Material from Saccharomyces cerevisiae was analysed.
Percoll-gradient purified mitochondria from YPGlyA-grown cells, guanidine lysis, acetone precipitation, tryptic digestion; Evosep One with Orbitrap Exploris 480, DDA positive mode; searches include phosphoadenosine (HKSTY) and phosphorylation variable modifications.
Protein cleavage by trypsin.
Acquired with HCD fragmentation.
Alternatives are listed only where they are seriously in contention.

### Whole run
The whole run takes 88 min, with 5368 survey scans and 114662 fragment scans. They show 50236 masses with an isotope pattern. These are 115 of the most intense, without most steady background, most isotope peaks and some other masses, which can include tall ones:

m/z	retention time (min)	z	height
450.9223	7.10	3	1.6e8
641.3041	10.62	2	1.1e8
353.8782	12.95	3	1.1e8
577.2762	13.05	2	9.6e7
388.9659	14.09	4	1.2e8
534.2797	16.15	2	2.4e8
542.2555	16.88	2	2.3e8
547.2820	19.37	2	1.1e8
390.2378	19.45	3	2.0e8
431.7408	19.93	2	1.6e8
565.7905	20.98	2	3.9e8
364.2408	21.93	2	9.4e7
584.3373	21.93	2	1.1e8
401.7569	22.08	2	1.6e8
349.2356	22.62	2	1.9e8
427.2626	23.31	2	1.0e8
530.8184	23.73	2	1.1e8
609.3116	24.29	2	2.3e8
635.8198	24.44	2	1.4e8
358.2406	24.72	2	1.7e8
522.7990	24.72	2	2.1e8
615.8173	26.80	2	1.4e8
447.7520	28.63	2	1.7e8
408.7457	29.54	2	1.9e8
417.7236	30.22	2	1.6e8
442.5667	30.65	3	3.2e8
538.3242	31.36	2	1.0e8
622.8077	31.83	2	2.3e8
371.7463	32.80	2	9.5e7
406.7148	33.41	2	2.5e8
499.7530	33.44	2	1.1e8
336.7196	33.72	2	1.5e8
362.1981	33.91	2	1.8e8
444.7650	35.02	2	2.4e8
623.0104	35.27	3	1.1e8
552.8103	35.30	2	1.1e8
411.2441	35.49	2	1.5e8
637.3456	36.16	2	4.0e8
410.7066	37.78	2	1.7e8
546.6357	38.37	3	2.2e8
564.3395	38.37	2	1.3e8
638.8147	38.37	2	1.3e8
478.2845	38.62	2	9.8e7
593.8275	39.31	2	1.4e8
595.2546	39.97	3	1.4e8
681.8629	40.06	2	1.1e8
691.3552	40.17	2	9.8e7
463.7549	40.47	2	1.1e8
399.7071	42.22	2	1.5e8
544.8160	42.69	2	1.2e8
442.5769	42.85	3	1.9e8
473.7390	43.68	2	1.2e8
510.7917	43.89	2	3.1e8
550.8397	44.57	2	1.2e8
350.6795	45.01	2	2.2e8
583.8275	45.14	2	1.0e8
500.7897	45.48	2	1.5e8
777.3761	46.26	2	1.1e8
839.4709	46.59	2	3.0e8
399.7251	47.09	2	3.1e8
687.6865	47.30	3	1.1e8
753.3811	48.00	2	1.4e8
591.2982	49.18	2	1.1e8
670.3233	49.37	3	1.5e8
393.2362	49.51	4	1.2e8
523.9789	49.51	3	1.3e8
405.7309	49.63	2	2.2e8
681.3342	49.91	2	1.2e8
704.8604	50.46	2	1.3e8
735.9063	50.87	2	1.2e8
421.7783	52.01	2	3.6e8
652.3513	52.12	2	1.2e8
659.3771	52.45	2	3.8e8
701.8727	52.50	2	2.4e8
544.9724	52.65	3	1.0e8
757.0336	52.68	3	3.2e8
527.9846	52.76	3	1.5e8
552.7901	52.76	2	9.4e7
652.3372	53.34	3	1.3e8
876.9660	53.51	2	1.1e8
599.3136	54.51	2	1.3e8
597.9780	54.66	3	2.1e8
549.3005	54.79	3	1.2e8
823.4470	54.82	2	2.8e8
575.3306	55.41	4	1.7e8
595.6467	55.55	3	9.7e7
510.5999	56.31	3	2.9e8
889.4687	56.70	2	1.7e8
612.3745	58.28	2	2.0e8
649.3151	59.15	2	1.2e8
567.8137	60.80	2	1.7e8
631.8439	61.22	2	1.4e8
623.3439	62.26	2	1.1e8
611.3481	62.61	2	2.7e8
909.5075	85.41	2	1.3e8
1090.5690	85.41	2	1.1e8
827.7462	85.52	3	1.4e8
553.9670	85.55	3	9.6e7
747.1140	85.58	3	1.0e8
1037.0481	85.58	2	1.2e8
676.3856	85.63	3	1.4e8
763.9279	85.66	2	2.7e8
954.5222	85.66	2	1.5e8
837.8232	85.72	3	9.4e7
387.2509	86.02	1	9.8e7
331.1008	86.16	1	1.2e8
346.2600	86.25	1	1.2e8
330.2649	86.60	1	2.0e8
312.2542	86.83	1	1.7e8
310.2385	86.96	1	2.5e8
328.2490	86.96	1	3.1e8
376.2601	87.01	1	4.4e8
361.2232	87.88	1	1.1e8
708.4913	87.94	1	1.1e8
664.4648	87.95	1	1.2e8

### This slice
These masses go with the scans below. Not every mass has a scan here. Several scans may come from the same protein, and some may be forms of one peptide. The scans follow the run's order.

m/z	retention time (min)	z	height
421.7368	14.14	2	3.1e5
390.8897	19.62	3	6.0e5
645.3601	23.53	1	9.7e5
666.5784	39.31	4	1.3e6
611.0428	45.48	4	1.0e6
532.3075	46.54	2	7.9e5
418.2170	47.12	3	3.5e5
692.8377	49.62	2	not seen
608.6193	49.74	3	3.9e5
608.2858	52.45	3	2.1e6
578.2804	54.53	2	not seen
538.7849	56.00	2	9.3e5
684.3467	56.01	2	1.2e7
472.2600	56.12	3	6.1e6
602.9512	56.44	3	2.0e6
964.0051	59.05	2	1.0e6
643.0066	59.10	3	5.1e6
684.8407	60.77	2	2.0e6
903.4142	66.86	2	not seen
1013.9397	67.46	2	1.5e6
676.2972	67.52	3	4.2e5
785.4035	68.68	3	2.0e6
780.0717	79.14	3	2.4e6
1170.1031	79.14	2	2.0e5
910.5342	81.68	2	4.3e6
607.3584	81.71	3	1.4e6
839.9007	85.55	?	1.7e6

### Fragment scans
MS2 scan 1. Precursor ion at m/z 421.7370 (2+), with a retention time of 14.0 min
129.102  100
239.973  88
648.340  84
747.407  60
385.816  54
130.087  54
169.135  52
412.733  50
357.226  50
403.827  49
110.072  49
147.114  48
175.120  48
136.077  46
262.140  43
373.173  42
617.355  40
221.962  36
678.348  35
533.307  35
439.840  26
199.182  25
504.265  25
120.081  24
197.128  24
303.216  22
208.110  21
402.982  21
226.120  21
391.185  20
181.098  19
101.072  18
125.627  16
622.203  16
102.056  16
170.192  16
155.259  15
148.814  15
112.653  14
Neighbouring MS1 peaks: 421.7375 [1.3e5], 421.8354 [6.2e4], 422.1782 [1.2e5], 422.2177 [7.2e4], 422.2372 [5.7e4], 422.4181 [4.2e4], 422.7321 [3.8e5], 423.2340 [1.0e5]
Interpreted peaks:
y_1 +K: 147.114
y_2 +D: 262.140
y_3 +E: 391.185
y_4 +I: 504.265
y_5 +L: 617.355
b_2 +QP: 226.120
y_1-H2O: 129.102
y_1-NH3: 130.087
y_3-H2O: 373.173
b_2-H2O: 208.110
b_6-H2O: 678.348
a_1: 101.072
precursor-H2O^2: 412.733
immonium E: 102.056
Likeliest peptide: QPLIEDK (0.99)

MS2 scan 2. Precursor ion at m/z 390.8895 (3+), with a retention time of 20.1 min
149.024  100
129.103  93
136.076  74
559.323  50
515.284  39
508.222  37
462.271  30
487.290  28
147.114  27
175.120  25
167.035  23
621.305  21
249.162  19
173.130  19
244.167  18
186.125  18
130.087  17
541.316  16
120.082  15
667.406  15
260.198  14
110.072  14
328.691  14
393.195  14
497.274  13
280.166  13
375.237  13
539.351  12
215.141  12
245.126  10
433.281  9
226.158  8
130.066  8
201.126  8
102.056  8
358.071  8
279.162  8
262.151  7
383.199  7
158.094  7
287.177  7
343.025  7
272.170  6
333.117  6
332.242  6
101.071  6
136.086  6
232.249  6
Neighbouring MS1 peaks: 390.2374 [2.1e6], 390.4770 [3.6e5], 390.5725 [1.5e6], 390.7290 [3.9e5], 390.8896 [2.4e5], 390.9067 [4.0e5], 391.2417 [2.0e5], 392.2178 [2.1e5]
Interpreted peaks:
y_1 +R: 175.120
y_2 +S: 262.151
y_3 +I: 375.237
y_4 +S: 462.271
y_5 +P: 559.323
y_5^2: 280.166
y_6^2 +P: 328.691
b_5: 515.284
y_1-NH3: 158.094
y_2-NH3: 245.126
y_5-H2O: 541.316
b_5-H2O: 497.274
a_5: 487.290
Likeliest peptide: KASLDPPSISR (0.99)

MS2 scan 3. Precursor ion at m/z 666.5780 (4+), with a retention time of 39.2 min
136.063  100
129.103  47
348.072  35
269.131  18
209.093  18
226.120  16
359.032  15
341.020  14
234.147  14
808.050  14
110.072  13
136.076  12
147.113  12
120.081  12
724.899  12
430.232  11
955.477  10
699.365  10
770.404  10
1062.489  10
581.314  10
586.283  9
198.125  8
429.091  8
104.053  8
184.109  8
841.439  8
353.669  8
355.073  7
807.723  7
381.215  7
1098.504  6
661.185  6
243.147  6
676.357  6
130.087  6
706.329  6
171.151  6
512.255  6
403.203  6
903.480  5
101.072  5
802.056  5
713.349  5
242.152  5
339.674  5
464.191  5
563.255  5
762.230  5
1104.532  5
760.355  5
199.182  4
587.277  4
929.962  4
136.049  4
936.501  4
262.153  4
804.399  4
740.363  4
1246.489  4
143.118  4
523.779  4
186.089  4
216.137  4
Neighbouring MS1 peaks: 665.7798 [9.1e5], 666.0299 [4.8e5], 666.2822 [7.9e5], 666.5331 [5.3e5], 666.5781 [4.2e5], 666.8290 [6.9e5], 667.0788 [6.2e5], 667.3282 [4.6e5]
Interpreted peaks:
y_1 +K: 147.113
y_2 +S: 234.147
y_3 +F: 381.215
y_4 +M: 512.255
y_6 +DI: 740.363
y_15^2: 929.962
y_20^3: 807.723
b_2 +NK: 243.147
b_6: 706.329
b_6^2: 353.669
b_7^2 +V: 403.203
b_9^2 +LQ: 523.779
y_1-H2O: 129.103
y_1-NH3: 130.087
y_2-H2O: 216.137
b_2-NH3: 226.120
int. PNDH: 464.191
immonium Q: 101.072
immonium M: 104.053
immonium H: 110.072
immonium F: 120.081
immonium Y: 136.076
y_20^3 isotope: 808.050
Likeliest peptide: NKPNDHVLQVYEKDNEDIMFSK (0.90)

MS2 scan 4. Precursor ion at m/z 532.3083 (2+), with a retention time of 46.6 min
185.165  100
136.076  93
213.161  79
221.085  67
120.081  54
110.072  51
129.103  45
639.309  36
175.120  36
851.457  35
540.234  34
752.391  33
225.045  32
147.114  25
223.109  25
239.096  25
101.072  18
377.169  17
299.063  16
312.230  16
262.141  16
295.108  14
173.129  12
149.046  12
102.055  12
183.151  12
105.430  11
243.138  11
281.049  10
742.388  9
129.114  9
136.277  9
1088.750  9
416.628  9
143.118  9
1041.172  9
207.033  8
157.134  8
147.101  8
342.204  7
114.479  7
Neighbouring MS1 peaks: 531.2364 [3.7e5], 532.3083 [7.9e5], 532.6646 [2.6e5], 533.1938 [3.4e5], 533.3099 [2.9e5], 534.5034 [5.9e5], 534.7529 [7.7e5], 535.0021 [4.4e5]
Interpreted peaks:
y_1 +K: 147.114
y_2 +D: 262.141
y_3 +D: 377.169
y_4 +Y: 540.234
y_5 +V: 639.309
y_6 +L: 752.391
y_7 +V: 851.457
b_2 +VL: 213.161
b_3 +V: 312.230
y_1-H2O: 129.103
a_2: 185.165
immonium Y: 136.076
Likeliest peptide: VLVLVYDDK (0.99)

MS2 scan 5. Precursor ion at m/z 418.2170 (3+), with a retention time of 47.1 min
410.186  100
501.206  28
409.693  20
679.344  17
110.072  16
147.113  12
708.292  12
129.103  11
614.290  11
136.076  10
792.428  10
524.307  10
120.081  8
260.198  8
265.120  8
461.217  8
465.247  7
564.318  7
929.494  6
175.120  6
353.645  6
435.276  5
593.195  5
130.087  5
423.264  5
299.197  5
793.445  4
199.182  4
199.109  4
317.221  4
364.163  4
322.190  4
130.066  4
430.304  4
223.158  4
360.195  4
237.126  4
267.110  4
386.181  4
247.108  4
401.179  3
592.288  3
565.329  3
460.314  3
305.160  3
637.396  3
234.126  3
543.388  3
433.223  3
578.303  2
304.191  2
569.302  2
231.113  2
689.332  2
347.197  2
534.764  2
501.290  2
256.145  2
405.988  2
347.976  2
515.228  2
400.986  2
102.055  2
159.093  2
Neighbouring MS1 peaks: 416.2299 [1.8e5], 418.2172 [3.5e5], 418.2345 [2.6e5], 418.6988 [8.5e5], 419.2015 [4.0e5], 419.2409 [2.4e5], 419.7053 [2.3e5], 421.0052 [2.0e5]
Interpreted peaks:
y_1 +R: 175.120
y_2 +F: 322.190
y_3 +I: 435.276
y_4 +E: 564.318
y_5 +D: 679.344
y_6 +I: 792.428
y_7 +H: 929.494
y_7^2: 465.247
y_9^2 +PE: 578.303
b_4: 461.217
b_4^2: 231.113
b_6 +ID: 689.332
b_7^2 +E: 409.693
y_2-NH3: 305.160
y_9-H2O^2: 569.302
a_4: 433.223
int. PEH: 364.163
immonium E: 102.055
immonium H: 110.072
immonium F: 120.081
Likeliest peptide: PPEHIDEIFR (0.99)

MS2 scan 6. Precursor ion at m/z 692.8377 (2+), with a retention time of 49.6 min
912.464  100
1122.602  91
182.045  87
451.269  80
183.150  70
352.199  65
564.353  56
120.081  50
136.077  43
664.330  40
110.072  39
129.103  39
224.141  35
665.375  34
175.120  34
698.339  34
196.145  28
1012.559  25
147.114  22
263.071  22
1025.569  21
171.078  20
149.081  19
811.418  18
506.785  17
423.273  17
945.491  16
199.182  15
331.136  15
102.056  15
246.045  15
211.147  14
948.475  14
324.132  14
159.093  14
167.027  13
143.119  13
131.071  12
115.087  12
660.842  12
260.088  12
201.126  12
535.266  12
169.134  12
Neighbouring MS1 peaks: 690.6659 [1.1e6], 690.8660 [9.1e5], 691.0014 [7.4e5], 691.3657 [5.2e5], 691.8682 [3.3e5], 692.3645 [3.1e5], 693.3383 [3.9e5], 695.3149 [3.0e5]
Interpreted peaks:
y_1 +R: 175.120
y_4 +QMT: 535.266
y_5 +Y: 698.339
y_6 +I: 811.418
y_7 +T: 912.464
y_9 +PI: 1122.602
b_2 +DM(+15.99): 263.071
precursor-CH4SO^2: 660.842
immonium Y: 136.077
Likeliest peptide: DM(+15.99)PITIYQMTR (0.99)

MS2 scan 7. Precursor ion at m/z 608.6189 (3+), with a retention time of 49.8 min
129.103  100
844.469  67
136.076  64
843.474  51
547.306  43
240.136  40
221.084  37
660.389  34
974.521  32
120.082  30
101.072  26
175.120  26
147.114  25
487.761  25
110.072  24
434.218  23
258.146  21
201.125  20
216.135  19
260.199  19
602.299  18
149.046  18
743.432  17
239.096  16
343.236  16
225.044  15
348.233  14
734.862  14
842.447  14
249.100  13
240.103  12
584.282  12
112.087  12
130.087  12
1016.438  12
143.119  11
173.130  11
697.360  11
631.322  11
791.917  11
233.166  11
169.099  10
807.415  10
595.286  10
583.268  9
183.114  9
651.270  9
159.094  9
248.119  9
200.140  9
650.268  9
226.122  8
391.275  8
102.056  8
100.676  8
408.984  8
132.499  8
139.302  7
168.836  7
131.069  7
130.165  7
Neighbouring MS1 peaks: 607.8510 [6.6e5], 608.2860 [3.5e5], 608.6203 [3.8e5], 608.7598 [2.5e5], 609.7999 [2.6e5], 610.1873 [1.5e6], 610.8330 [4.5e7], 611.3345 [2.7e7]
Interpreted peaks:
y_1 +R: 175.120
y_3 +MQ: 434.218
y_4 +L: 547.306
y_5 +L: 660.389
y_6 +M(+15.99): 807.415
b_8: 1016.438
y_6-CH4SO: 743.432
b_2-H2O: 248.119
b_2-NH3: 249.100
b_5-H2O: 650.268
a_1: 101.072
immonium E: 102.056
immonium H: 110.072
immonium R-NH3: 112.087
immonium Y: 136.076
immonium W: 159.094
b_5-H2O isotope: 651.270
Likeliest peptide: QHWESYGQM(+15.99)LLMQR picked at isotope +1 (0.80); alternatively anything else (0.20)

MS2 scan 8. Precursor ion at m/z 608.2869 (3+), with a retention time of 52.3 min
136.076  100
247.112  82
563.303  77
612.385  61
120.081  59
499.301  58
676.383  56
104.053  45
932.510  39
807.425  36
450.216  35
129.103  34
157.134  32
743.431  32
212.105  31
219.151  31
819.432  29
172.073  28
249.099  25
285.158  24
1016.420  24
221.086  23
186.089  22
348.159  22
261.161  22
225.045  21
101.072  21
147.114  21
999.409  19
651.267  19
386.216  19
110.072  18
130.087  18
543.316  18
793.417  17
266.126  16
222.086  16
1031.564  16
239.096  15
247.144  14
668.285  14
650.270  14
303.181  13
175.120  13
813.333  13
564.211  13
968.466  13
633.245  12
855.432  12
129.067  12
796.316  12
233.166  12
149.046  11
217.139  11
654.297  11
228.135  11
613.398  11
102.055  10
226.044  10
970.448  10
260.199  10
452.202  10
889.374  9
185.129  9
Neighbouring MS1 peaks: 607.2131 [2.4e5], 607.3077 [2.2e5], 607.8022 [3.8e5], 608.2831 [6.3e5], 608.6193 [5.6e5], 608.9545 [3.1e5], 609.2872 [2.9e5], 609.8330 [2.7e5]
Interpreted peaks:
y_1 +R: 175.120
y_2 +Q: 303.181
y_3 +M(+15.99): 450.216
y_4 +L: 563.303
y_5 +L: 676.383
y_6 +M: 807.425
b_2 +QH: 266.126
b_3 +W: 452.202
b_5 +ES: 668.285
b_8 +YGQ: 1016.420
y_3-CH4SO: 386.216
y_4-CH4SO: 499.301
y_5-CH4SO: 612.385
y_6-CH4SO: 743.431
b_2-NH3: 249.099
b_4-NH3: 564.211
b_5-H2O: 650.270
b_5-NH3: 651.267
b_6-H2O: 813.333
b_8-NH3: 999.409
a_1: 101.072
immonium E: 102.055
immonium M: 104.053
immonium H: 110.072
immonium Y: 136.076
Likeliest peptide: QHWESYGQMLLM(+15.99)QR (0.99)
Probably mixed in: NGILFEGPIEK (2+, m/z 608.83): y_1 147.114, b_2 172.073, b_3 285.158, y_5 543.316, y_7 819.432, y_8 932.510

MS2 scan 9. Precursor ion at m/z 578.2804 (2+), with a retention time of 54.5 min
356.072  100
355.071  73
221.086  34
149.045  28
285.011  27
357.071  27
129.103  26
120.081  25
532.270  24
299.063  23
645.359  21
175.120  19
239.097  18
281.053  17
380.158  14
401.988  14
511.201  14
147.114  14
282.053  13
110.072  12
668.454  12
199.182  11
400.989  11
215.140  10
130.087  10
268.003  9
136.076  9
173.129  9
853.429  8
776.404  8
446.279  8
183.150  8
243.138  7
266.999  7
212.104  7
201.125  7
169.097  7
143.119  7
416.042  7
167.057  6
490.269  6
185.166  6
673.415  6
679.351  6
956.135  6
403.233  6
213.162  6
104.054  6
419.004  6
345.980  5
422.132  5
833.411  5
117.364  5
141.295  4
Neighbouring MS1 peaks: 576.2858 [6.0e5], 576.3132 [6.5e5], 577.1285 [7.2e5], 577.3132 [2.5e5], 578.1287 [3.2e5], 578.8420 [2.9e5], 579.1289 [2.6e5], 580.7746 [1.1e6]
Interpreted peaks:
y_1 +R: 175.120
y_3 +ID: 403.233
y_5 +LE: 645.359
y_6 +M: 776.404
b_4: 380.158
b_5 +M: 511.201
immonium M: 104.054
Likeliest peptide: (-17.03)-QGPNMLEIDR (0.90)

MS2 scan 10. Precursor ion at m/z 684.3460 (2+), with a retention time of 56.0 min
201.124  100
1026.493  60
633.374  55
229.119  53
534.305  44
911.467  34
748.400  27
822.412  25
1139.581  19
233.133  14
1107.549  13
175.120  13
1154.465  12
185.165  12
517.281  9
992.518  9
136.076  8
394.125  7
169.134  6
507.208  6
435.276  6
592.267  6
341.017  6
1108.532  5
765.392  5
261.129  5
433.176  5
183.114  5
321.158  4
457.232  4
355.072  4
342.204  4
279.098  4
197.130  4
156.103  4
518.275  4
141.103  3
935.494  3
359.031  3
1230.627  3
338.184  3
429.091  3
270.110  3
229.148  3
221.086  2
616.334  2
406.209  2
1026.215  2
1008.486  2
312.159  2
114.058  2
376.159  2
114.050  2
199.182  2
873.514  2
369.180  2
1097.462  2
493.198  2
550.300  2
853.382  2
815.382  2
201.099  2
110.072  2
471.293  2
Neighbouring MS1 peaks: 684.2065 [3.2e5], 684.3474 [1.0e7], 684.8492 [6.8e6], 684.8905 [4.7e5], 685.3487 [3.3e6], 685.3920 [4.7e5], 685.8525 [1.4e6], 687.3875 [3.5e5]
Interpreted peaks:
y_1 +R: 175.120
y_2 +Y: 338.184
y_4 +PV: 534.305
y_5 +V: 633.374
y_6 +D: 748.400
y_7 +Y: 911.467
y_8 +D: 1026.493
y_9 +I: 1139.581
b_2 +DI: 229.119
b_3 +I: 342.204
b_4 +D: 457.232
y_2-NH3: 321.158
y_4-NH3: 517.281
y_8-H2O: 1008.486
a_2: 201.124
int. VP-CO: 169.134
int. VP: 197.130
int. DY: 279.098
int. DVP: 312.159
int. DYD: 394.125
int. DYDV: 493.198
int. IDYD: 507.208
immonium Y: 136.076
Likeliest peptide: DIIDYDVPVYR (0.99)

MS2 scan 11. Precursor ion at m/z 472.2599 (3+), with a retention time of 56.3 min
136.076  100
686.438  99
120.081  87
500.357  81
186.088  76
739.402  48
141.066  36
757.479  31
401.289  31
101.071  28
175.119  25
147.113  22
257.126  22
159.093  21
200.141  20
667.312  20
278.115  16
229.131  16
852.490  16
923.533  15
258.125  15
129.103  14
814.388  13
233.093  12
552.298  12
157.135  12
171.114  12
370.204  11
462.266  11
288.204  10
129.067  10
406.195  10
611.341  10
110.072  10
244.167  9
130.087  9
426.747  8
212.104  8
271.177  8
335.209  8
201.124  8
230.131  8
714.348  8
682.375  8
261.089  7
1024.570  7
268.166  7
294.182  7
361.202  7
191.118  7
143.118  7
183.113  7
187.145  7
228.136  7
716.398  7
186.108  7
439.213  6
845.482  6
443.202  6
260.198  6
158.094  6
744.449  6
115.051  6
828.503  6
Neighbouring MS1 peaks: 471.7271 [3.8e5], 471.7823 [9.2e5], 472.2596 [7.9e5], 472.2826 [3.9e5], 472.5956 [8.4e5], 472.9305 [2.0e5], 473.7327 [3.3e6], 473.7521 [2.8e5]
Interpreted peaks:
y_1 +R: 175.119
y_2 +W: 361.202
y_4 +HI: 611.341
y_5 +A: 682.375
y_6 +G: 739.402
y_6^2: 370.204
y_7 +I: 852.490
y_7^2: 426.747
y_8 +A: 923.533
y_8^2: 462.266
y_9 +T: 1024.570
b_2 +YN: 278.115
y_1-NH3: 158.094
y_3-NH3^2: 229.131
b_2-NH3: 261.089
immonium H: 110.072
immonium Y: 136.076
immonium W: 159.093
Likeliest peptide: YNLTAIGAHIWR (0.99)

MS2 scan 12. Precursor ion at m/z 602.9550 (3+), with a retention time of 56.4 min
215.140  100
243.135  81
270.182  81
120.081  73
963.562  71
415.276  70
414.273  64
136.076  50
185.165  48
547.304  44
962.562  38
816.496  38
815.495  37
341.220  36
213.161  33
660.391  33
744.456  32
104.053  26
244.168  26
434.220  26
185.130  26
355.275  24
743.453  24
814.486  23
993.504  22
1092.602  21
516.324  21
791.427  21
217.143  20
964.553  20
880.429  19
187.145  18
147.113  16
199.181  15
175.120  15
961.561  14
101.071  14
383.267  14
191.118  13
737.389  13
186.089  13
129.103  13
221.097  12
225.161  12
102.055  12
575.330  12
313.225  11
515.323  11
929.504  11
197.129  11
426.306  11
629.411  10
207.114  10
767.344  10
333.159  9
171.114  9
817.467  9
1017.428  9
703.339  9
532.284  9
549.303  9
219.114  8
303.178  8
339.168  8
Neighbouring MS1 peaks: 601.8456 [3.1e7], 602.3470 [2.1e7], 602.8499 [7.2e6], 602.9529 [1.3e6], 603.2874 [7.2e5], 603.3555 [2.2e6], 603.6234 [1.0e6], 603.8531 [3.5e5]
Against scan 8, the neutral mass is about 16.00 Da lighter. Shared peaks include that scan's y_1 and y_2. Shifted by that mass: scan 8's y_3 to 434.220, y_4 to 547.304, y_5 to 660.391, y_6 to 791.427.
Interpreted peaks:
y_1 +R: 175.120
y_2 +Q: 303.178
y_3 +M: 434.220
y_4 +L: 547.304
y_5 +L: 660.391
y_6 +M: 791.427
a_1: 101.071
immonium E: 102.055
immonium M: 104.053
immonium Y: 136.076
Likeliest peptide: QHWESYGQMLLMQR (0.90)

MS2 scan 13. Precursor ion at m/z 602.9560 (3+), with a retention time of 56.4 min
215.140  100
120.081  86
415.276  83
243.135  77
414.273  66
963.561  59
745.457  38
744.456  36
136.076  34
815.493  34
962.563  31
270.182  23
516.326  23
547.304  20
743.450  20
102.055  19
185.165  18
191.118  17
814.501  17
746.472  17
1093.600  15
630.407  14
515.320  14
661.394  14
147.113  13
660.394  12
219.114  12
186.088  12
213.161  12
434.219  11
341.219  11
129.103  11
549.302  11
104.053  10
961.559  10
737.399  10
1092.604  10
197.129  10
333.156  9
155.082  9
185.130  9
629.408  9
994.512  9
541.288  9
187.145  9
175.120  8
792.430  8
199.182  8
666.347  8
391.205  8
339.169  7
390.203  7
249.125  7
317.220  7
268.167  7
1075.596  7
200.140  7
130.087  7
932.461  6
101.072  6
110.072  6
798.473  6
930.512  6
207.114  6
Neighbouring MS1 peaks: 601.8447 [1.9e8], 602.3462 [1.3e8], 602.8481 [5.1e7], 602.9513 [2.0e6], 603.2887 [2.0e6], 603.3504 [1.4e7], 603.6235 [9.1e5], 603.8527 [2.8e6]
Same precursor as scan 12 and at about the same time. Recurring here: scan 12's y_1, y_3, y_4 and y_5.
Interpreted peaks:
y_1 +R: 175.120
y_3 +MQ: 434.219
y_4 +L: 547.304
y_5 +L: 660.394
a_1: 101.072
immonium E: 102.055
immonium M: 104.053
immonium H: 110.072
immonium Y: 136.076
Likeliest peptide: QHWESYGQMLLMQR (0.90)

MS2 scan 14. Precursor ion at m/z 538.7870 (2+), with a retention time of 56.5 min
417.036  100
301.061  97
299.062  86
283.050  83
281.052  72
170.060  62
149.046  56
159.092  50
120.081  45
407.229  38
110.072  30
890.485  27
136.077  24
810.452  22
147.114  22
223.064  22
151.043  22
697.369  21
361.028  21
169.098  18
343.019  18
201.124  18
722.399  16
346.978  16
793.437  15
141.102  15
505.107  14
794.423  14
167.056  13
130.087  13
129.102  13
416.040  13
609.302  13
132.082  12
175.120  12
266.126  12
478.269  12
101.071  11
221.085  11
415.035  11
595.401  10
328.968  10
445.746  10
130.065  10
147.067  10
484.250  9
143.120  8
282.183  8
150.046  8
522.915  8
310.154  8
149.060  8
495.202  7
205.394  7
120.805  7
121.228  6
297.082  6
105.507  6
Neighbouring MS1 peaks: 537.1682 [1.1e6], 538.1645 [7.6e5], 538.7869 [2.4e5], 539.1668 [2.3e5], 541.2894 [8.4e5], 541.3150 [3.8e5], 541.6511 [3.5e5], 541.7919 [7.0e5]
Interpreted peaks:
y_1 +K: 147.114
y_3 +PY: 407.229
y_4 +A: 478.269
y_5 +M: 609.302
y_6 +I: 722.399
y_7 +A: 793.437
y_8 +P: 890.485
y_8^2: 445.746
y_1-H2O: 129.102
y_1-NH3: 130.087
b_2-H2O: 266.126
immonium Y: 136.077
immonium W: 159.092
Likeliest peptide: WPAIMAPYK (0.99)

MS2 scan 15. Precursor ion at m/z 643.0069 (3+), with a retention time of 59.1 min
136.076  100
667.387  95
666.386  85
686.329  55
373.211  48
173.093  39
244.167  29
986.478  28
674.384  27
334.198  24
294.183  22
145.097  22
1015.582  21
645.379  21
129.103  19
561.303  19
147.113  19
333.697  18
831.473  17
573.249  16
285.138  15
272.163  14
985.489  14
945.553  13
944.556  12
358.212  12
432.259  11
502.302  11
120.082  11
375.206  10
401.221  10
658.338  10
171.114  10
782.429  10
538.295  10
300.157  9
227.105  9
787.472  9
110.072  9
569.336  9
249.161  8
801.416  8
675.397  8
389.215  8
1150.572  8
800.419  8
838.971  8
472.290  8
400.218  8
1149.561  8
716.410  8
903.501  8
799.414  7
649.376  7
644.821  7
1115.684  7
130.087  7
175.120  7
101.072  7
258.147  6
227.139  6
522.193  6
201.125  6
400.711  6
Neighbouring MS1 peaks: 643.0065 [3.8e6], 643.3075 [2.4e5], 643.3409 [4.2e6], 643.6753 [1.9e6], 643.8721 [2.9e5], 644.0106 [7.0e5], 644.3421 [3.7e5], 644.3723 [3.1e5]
Interpreted peaks:
y_1 +K: 147.113
y_3 +PE: 373.211
y_5 +PV: 569.336
y_6 +P: 666.386
y_6^2: 333.697
b_2 +FH: 285.138
b_5 +SSN: 573.249
b_6 +I: 686.329
b_7 +I: 799.414
b_7^2: 400.218
b_9 +AD: 985.489
y_1-H2O: 129.103
y_1-NH3: 130.087
y_2-H2O: 258.147
a_6: 658.338
int. PPV: 294.183
int. IAD: 300.157
immonium H: 110.072
immonium F: 120.082
immonium Y: 136.076
Likeliest peptide: FHSSNIIADYLPPVPEK (0.99)

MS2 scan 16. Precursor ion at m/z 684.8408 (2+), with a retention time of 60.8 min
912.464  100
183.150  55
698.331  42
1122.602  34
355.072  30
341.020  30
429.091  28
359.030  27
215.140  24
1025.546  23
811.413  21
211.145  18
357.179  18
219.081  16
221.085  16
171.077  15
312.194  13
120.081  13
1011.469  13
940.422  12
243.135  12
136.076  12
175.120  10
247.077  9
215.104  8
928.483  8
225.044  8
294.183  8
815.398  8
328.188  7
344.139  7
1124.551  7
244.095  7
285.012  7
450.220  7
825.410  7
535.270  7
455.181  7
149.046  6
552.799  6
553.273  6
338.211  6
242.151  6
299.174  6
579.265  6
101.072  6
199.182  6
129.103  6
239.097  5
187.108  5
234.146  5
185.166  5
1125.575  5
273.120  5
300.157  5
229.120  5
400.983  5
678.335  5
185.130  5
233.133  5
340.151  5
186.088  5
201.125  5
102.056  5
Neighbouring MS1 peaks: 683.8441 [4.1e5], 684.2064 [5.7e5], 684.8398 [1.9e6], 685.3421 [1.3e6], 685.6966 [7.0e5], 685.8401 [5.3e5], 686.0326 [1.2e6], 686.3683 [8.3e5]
Compared with scan 6, this peptide measures about 15.99 Da lighter. The peaks in common include that scan's y_1, y_4, y_5, y_6, y_7 and y_9. Shifted by that mass: that scan's b_2 to 247.077.
Interpreted peaks:
y_1 +R: 175.120
y_4 +QMT: 535.270
y_5 +Y: 698.331
y_6 +I: 811.413
y_7 +T: 912.464
y_8 +I: 1025.546
y_9 +P: 1122.602
b_2 +DM: 247.077
y_9-H2O^2: 552.799
a_2: 219.081
int. PIT-H2O: 294.183
int. PIT: 312.194
immonium Q: 101.072
immonium Y: 136.076
Likeliest peptide: DMPITIYQMTR (0.99)

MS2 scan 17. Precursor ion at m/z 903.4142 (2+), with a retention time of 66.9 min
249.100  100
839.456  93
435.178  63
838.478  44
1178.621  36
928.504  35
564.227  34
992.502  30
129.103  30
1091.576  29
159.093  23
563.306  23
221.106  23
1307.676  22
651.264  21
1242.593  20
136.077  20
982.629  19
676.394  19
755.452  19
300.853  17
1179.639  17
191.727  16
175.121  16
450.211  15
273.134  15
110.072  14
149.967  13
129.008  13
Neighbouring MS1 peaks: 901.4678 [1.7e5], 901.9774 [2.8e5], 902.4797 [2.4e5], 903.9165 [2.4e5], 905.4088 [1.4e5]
Compared with scan 8, this peptide measures about 17.03 Da lighter. Recurring here: that scan's y_1, y_3, y_4 and y_5. Moved by the same mass: that scan's b_2 to 249.100, b_3 to 435.178, b_5 to 651.264.
Interpreted peaks:
y_1 +R: 175.121
y_3 +M(+15.99)Q: 450.211
y_4 +L: 563.306
y_5 +L: 676.394
y_8 +GQM: 992.502
y_10 +SY: 1242.593
b_2 +(-17.03)-QH: 249.100
b_3 +W: 435.178
b_4 +E: 564.227
b_5 +S: 651.264
y_9-CH4SO: 1091.576
a_2: 221.106
immonium H: 110.072
immonium Y: 136.077
immonium W: 159.093
Likeliest peptide: (-17.03)-QHWESYGQMLLM(+15.99)QR (0.98)

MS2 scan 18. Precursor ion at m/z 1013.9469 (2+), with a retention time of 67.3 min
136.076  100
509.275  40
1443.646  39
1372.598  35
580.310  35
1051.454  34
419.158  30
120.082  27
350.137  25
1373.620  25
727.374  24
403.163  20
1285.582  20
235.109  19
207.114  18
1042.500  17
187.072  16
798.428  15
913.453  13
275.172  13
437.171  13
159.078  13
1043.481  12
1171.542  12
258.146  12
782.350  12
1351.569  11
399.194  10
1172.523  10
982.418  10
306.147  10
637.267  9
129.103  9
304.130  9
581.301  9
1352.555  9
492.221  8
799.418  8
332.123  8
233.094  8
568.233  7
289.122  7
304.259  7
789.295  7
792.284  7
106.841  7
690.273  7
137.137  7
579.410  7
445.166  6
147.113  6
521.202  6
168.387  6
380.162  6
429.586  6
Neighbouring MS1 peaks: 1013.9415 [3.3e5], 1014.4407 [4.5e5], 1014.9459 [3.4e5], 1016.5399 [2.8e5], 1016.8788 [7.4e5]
Interpreted peaks:
y_1 +K: 147.113
y_2 +Q: 275.172
y_4 +SF: 509.275
y_5 +A: 580.310
y_6 +F: 727.374
y_7 +A: 798.428
y_8 +D: 913.453
y_9 +E: 1042.500
y_10 +E: 1171.542
y_11 +N: 1285.582
y_12 +S: 1372.598
y_13 +A: 1443.646
b_2 +DA: 187.072
b_3 +Y: 350.137
b_4 +S: 437.171
y_1-H2O: 129.103
y_2-NH3: 258.146
b_3-H2O: 332.123
b_4-H2O: 419.158
b_6-H2O: 637.267
a_2: 159.078
int. AY-CO: 207.114
int. AY: 235.109
int. SFA: 306.147
immonium F: 120.082
immonium Y: 136.076
Likeliest peptide: DAYSFASNEEDAFASFQK (0.99)

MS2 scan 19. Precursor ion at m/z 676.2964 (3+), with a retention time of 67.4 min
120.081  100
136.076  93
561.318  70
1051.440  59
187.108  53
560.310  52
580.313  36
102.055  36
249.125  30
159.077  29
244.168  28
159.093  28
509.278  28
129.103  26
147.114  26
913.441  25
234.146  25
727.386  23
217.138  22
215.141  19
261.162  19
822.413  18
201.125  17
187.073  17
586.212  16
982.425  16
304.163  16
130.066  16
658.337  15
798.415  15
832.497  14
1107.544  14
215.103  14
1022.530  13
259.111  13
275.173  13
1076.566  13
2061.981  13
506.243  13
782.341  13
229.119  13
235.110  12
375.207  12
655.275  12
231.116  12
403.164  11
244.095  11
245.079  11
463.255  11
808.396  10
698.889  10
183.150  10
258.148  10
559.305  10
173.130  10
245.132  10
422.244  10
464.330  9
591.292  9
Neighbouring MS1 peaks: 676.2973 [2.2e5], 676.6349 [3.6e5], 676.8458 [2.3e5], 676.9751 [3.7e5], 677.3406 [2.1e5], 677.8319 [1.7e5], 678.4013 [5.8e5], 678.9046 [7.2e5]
The same neutral mass as scan 18, at another charge and at about the same time. Recurring here: scan 18's b_2, y_1, y_2, y_4, y_5, y_6, y_7 and y_8.
Interpreted peaks:
y_1 +K: 147.114
y_2 +Q: 275.173
y_3 +F: 422.244
y_4 +S: 509.278
y_5 +A: 580.313
y_6 +F: 727.386
y_7 +A: 798.415
y_8 +D: 913.441
b_2 +DA: 187.073
b_6: 655.275
y_1-H2O: 129.103
y_2-NH3: 258.148
a_2: 159.077
immonium E: 102.055
immonium F: 120.081
immonium Y: 136.076
Likeliest peptide: DAYSFASNEEDAFASFQK (0.99)

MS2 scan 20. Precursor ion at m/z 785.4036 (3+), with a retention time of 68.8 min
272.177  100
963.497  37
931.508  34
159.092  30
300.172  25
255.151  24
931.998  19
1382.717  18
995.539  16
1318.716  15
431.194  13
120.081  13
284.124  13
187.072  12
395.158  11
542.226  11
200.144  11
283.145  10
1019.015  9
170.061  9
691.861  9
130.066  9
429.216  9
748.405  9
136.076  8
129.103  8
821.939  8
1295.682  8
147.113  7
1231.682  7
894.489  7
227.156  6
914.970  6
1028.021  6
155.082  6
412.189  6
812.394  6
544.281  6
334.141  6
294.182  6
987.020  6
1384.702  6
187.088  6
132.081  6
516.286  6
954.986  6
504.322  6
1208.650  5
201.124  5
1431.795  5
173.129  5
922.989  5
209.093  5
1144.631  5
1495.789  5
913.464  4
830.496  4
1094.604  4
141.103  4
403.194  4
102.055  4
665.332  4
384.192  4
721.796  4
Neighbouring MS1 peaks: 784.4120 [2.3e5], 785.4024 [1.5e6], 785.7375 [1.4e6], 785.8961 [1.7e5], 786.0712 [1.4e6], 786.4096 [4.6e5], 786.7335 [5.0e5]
Interpreted peaks:
y_1 +K: 147.113
y_2 +F: 294.182
y_4 +PI: 504.322
y_7 +SM(+15.99)R: 894.489
y_8 +T: 995.539
y_9 +V: 1094.604
y_10 +N: 1208.650
y_11 +S: 1295.682
y_12 +S: 1382.717
y_12^2: 691.861
y_13 +L: 1495.789
y_13^2: 748.405
y_14^2 +F: 821.939
y_16^2 +GE: 914.970
y_17^2 +P: 963.497
y_18^2 +E: 1028.021
b_2 +WI: 300.172
b_3 +E: 429.216
y_1-H2O: 129.103
y_7-CH4SO: 830.496
y_11-CH4SO: 1231.682
y_12-CH4SO: 1318.716
y_13-CH4SO: 1431.795
y_17-NH3^2: 954.986
y_18-H2O^2: 1019.015
a_2: 272.177
int. PG: 155.082
int. LS-CO: 173.129
int. GE: 187.072
int. LS: 201.124
int. EPG: 284.124
int. GEF: 334.141
int. PGEF: 431.194
int. PGEFL: 544.281
immonium E: 102.055
immonium F: 120.081
immonium W: 159.092
Likeliest peptide: WIEPGEFLSSNVTSM(+15.99)RPIFK (0.99)

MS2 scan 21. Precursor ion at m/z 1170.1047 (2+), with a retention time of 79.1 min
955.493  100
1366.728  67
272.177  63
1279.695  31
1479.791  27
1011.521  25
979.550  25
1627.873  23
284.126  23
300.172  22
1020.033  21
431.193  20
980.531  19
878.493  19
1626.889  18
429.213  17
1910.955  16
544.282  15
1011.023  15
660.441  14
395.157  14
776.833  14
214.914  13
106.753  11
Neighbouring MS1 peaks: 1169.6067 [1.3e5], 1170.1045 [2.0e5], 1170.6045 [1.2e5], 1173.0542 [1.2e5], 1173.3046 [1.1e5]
Interpreted peaks:
y_7: 878.493
y_8 +T: 979.550
y_11 +SNV: 1279.695
y_12 +S: 1366.728
y_13 +L: 1479.791
y_14 +F: 1626.889
y_17^2 +PGE: 955.493
y_18^2 +E: 1020.033
b_2 +WI: 300.172
b_3 +E: 429.213
y_18-H2O^2: 1011.023
y_18-NH3^2: 1011.521
a_2: 272.177
int. EPG: 284.126
int. PGEF: 431.193
int. PGEFL: 544.282
Likeliest peptide: WIEPGEFLSSNVTSMRPIFK picked at isotope +1 (0.90)

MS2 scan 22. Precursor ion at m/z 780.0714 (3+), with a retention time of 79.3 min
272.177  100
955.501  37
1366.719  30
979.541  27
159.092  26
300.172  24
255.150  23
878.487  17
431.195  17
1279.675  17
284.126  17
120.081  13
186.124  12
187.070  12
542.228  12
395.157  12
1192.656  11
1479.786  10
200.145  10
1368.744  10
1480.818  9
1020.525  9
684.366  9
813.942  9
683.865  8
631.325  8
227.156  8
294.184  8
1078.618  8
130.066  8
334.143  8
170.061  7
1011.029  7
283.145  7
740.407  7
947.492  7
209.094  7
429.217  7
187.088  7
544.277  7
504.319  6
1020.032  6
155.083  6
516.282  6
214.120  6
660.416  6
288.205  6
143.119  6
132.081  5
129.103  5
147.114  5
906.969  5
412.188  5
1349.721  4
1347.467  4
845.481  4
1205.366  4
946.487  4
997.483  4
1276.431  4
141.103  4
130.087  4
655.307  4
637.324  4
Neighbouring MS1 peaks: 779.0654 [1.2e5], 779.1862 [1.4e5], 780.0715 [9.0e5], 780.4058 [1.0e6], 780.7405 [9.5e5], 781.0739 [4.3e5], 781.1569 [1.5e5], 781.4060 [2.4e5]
Against scan 20, the neutral mass is about 16.00 Da lighter. The peaks in common include that scan's b_2, b_3, y_1, y_2 and y_4. Shifted by that mass: that scan's y_7 to 878.487, y_8 to 979.541, y_9 to 1078.618, y_10 to 1192.656, y_11 to 1279.675.
Interpreted peaks:
y_1 +K: 147.114
y_2 +F: 294.184
y_4 +PI: 504.319
y_5 +R: 660.416
y_7 +SM: 878.487
y_8 +T: 979.541
y_9 +V: 1078.618
y_10 +N: 1192.656
y_11 +S: 1279.675
y_12 +S: 1366.719
y_12^2: 683.865
y_13 +L: 1479.786
y_13^2: 740.407
y_14^2 +F: 813.942
y_16^2 +GE: 906.969
y_17^2 +P: 955.501
y_18^2 +E: 1020.032
b_2 +WI: 300.172
b_3 +E: 429.217
y_1-H2O: 129.103
y_1-NH3: 130.087
y_17-H2O^2: 946.487
y_18-H2O^2: 1011.029
a_2: 272.177
int. PG: 155.083
int. NV-CO: 186.124
int. NV: 214.120
int. EPG: 284.126
int. GEF: 334.143
int. PGEF: 431.195
int. PGEFL: 544.277
immonium F: 120.081
immonium W: 159.092
y_12^2 isotope: 684.366
y_18^2 isotope: 1020.525
Likeliest peptide: WIEPGEFLSSNVTSMRPIFK (0.99)

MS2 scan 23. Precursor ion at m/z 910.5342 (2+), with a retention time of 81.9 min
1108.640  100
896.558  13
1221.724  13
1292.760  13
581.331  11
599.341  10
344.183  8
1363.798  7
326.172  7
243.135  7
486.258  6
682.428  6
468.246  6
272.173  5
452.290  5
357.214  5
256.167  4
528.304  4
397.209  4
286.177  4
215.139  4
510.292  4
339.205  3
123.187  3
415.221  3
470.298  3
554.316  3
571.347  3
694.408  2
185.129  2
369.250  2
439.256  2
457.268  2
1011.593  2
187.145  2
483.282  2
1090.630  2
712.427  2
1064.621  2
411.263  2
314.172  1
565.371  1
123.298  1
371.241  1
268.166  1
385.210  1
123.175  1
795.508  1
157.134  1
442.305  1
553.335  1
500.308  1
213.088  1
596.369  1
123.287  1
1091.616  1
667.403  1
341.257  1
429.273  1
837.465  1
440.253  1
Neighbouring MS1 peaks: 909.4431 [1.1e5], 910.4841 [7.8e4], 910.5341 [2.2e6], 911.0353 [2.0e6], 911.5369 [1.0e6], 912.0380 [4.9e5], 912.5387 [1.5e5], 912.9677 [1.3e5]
Interpreted peaks:
y_2 +PR: 272.173
y_3 +V: 371.241
y_6 +PTL: 682.428
y_7 +L: 795.508
y_8 +T: 896.558
y_9 +D: 1011.593
y_10 +P: 1108.640
y_11 +I: 1221.724
y_12 +A: 1292.760
y_13 +A: 1363.798
b_2 +LE: 243.135
b_3 +T: 344.183
b_4 +L: 457.268
b_5 +A: 528.304
b_6 +A: 599.341
b_7 +I: 712.427
y_10-H2O: 1090.630
y_10-NH3: 1091.616
b_3-H2O: 326.172
b_4-H2O: 439.256
b_5-H2O: 510.292
b_6-H2O: 581.331
a_2: 215.139
a_4: 429.273
a_5: 500.308
a_6: 571.347
int. LA-CO: 157.134
int. LA: 185.129
int. PD: 213.088
int. LAA: 256.167
int. TLA-H2O: 268.166
int. TLA: 286.177
int. TLAA: 357.214
int. LAAI: 369.250
int. AIPD: 397.209
int. PTLV: 411.263
int. ETLA: 415.221
Likeliest peptide: LETLAAIPDTLPTLVPR (0.99)

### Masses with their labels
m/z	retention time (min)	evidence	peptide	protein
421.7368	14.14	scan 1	QPLIEDK	MRPL35
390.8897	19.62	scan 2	KASLDPPSISR	MRPL35
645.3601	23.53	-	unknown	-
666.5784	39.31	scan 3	NKPNDHVLQVYEKDNEDIMFSK	AIM10
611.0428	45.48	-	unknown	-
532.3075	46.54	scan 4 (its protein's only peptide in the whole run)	VLVLVYDDK	YPL245W (rests on one peptide)
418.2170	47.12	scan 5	PPEHIDEIFR	MRPL35
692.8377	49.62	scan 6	DM(+15.99)PITIYQMTR	AIM10
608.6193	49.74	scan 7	QHWESYGQM(+15.99)LLMQR picked at isotope +1 (uncertain)	MRPL35, if the peptide is right
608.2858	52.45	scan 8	QHWESYGQMLLM(+15.99)QR	MRPL35
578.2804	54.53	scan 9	(-17.03)-QGPNMLEIDR	MRPL35
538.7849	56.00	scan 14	WPAIMAPYK	AIM10
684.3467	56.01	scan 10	DIIDYDVPVYR	MRPL35
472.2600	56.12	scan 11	YNLTAIGAHIWR	MRPL35
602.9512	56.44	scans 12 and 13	QHWESYGQMLLMQR	MRPL35
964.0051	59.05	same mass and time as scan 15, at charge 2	FHSSNIIADYLPPVPEK	MRPL35
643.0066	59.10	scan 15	FHSSNIIADYLPPVPEK	MRPL35
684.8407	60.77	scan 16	DMPITIYQMTR	AIM10
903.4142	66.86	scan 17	(-17.03)-QHWESYGQMLLM(+15.99)QR	MRPL35
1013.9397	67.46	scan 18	DAYSFASNEEDAFASFQK	AIM10
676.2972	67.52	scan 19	DAYSFASNEEDAFASFQK	AIM10
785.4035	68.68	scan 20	WIEPGEFLSSNVTSM(+15.99)RPIFK	MRPL35
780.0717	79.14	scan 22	WIEPGEFLSSNVTSMRPIFK	MRPL35
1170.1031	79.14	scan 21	WIEPGEFLSSNVTSMRPIFK picked at isotope +1	MRPL35
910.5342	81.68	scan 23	LETLAAIPDTLPTLVPR	MRPL35
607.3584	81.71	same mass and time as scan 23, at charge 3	LETLAAIPDTLPTLVPR	MRPL35
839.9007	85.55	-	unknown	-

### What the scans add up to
- Scans 1, 2, 5, 8, 9, 10, 11, 12, 13, 15, 17, 20, 21, 22 and 23: 10 peptides of Large ribosomal subunit protein mL38 (MRPL35, Q06678). These scans cover residues 47-57, 66-75, 130-140, 145-175, 191-210, 266-282, 296-312 and 329-340 of its 367 residues. Scan 7 may belong here too.
- Scans 3, 6, 14, 16, 18 and 19: 4 peptides of Probable proline--tRNA ligase, mitochondrial (AIM10, P39965). These scans cover residues 133-143, 165-182, 299-320 and 438-446 of its 576 residues.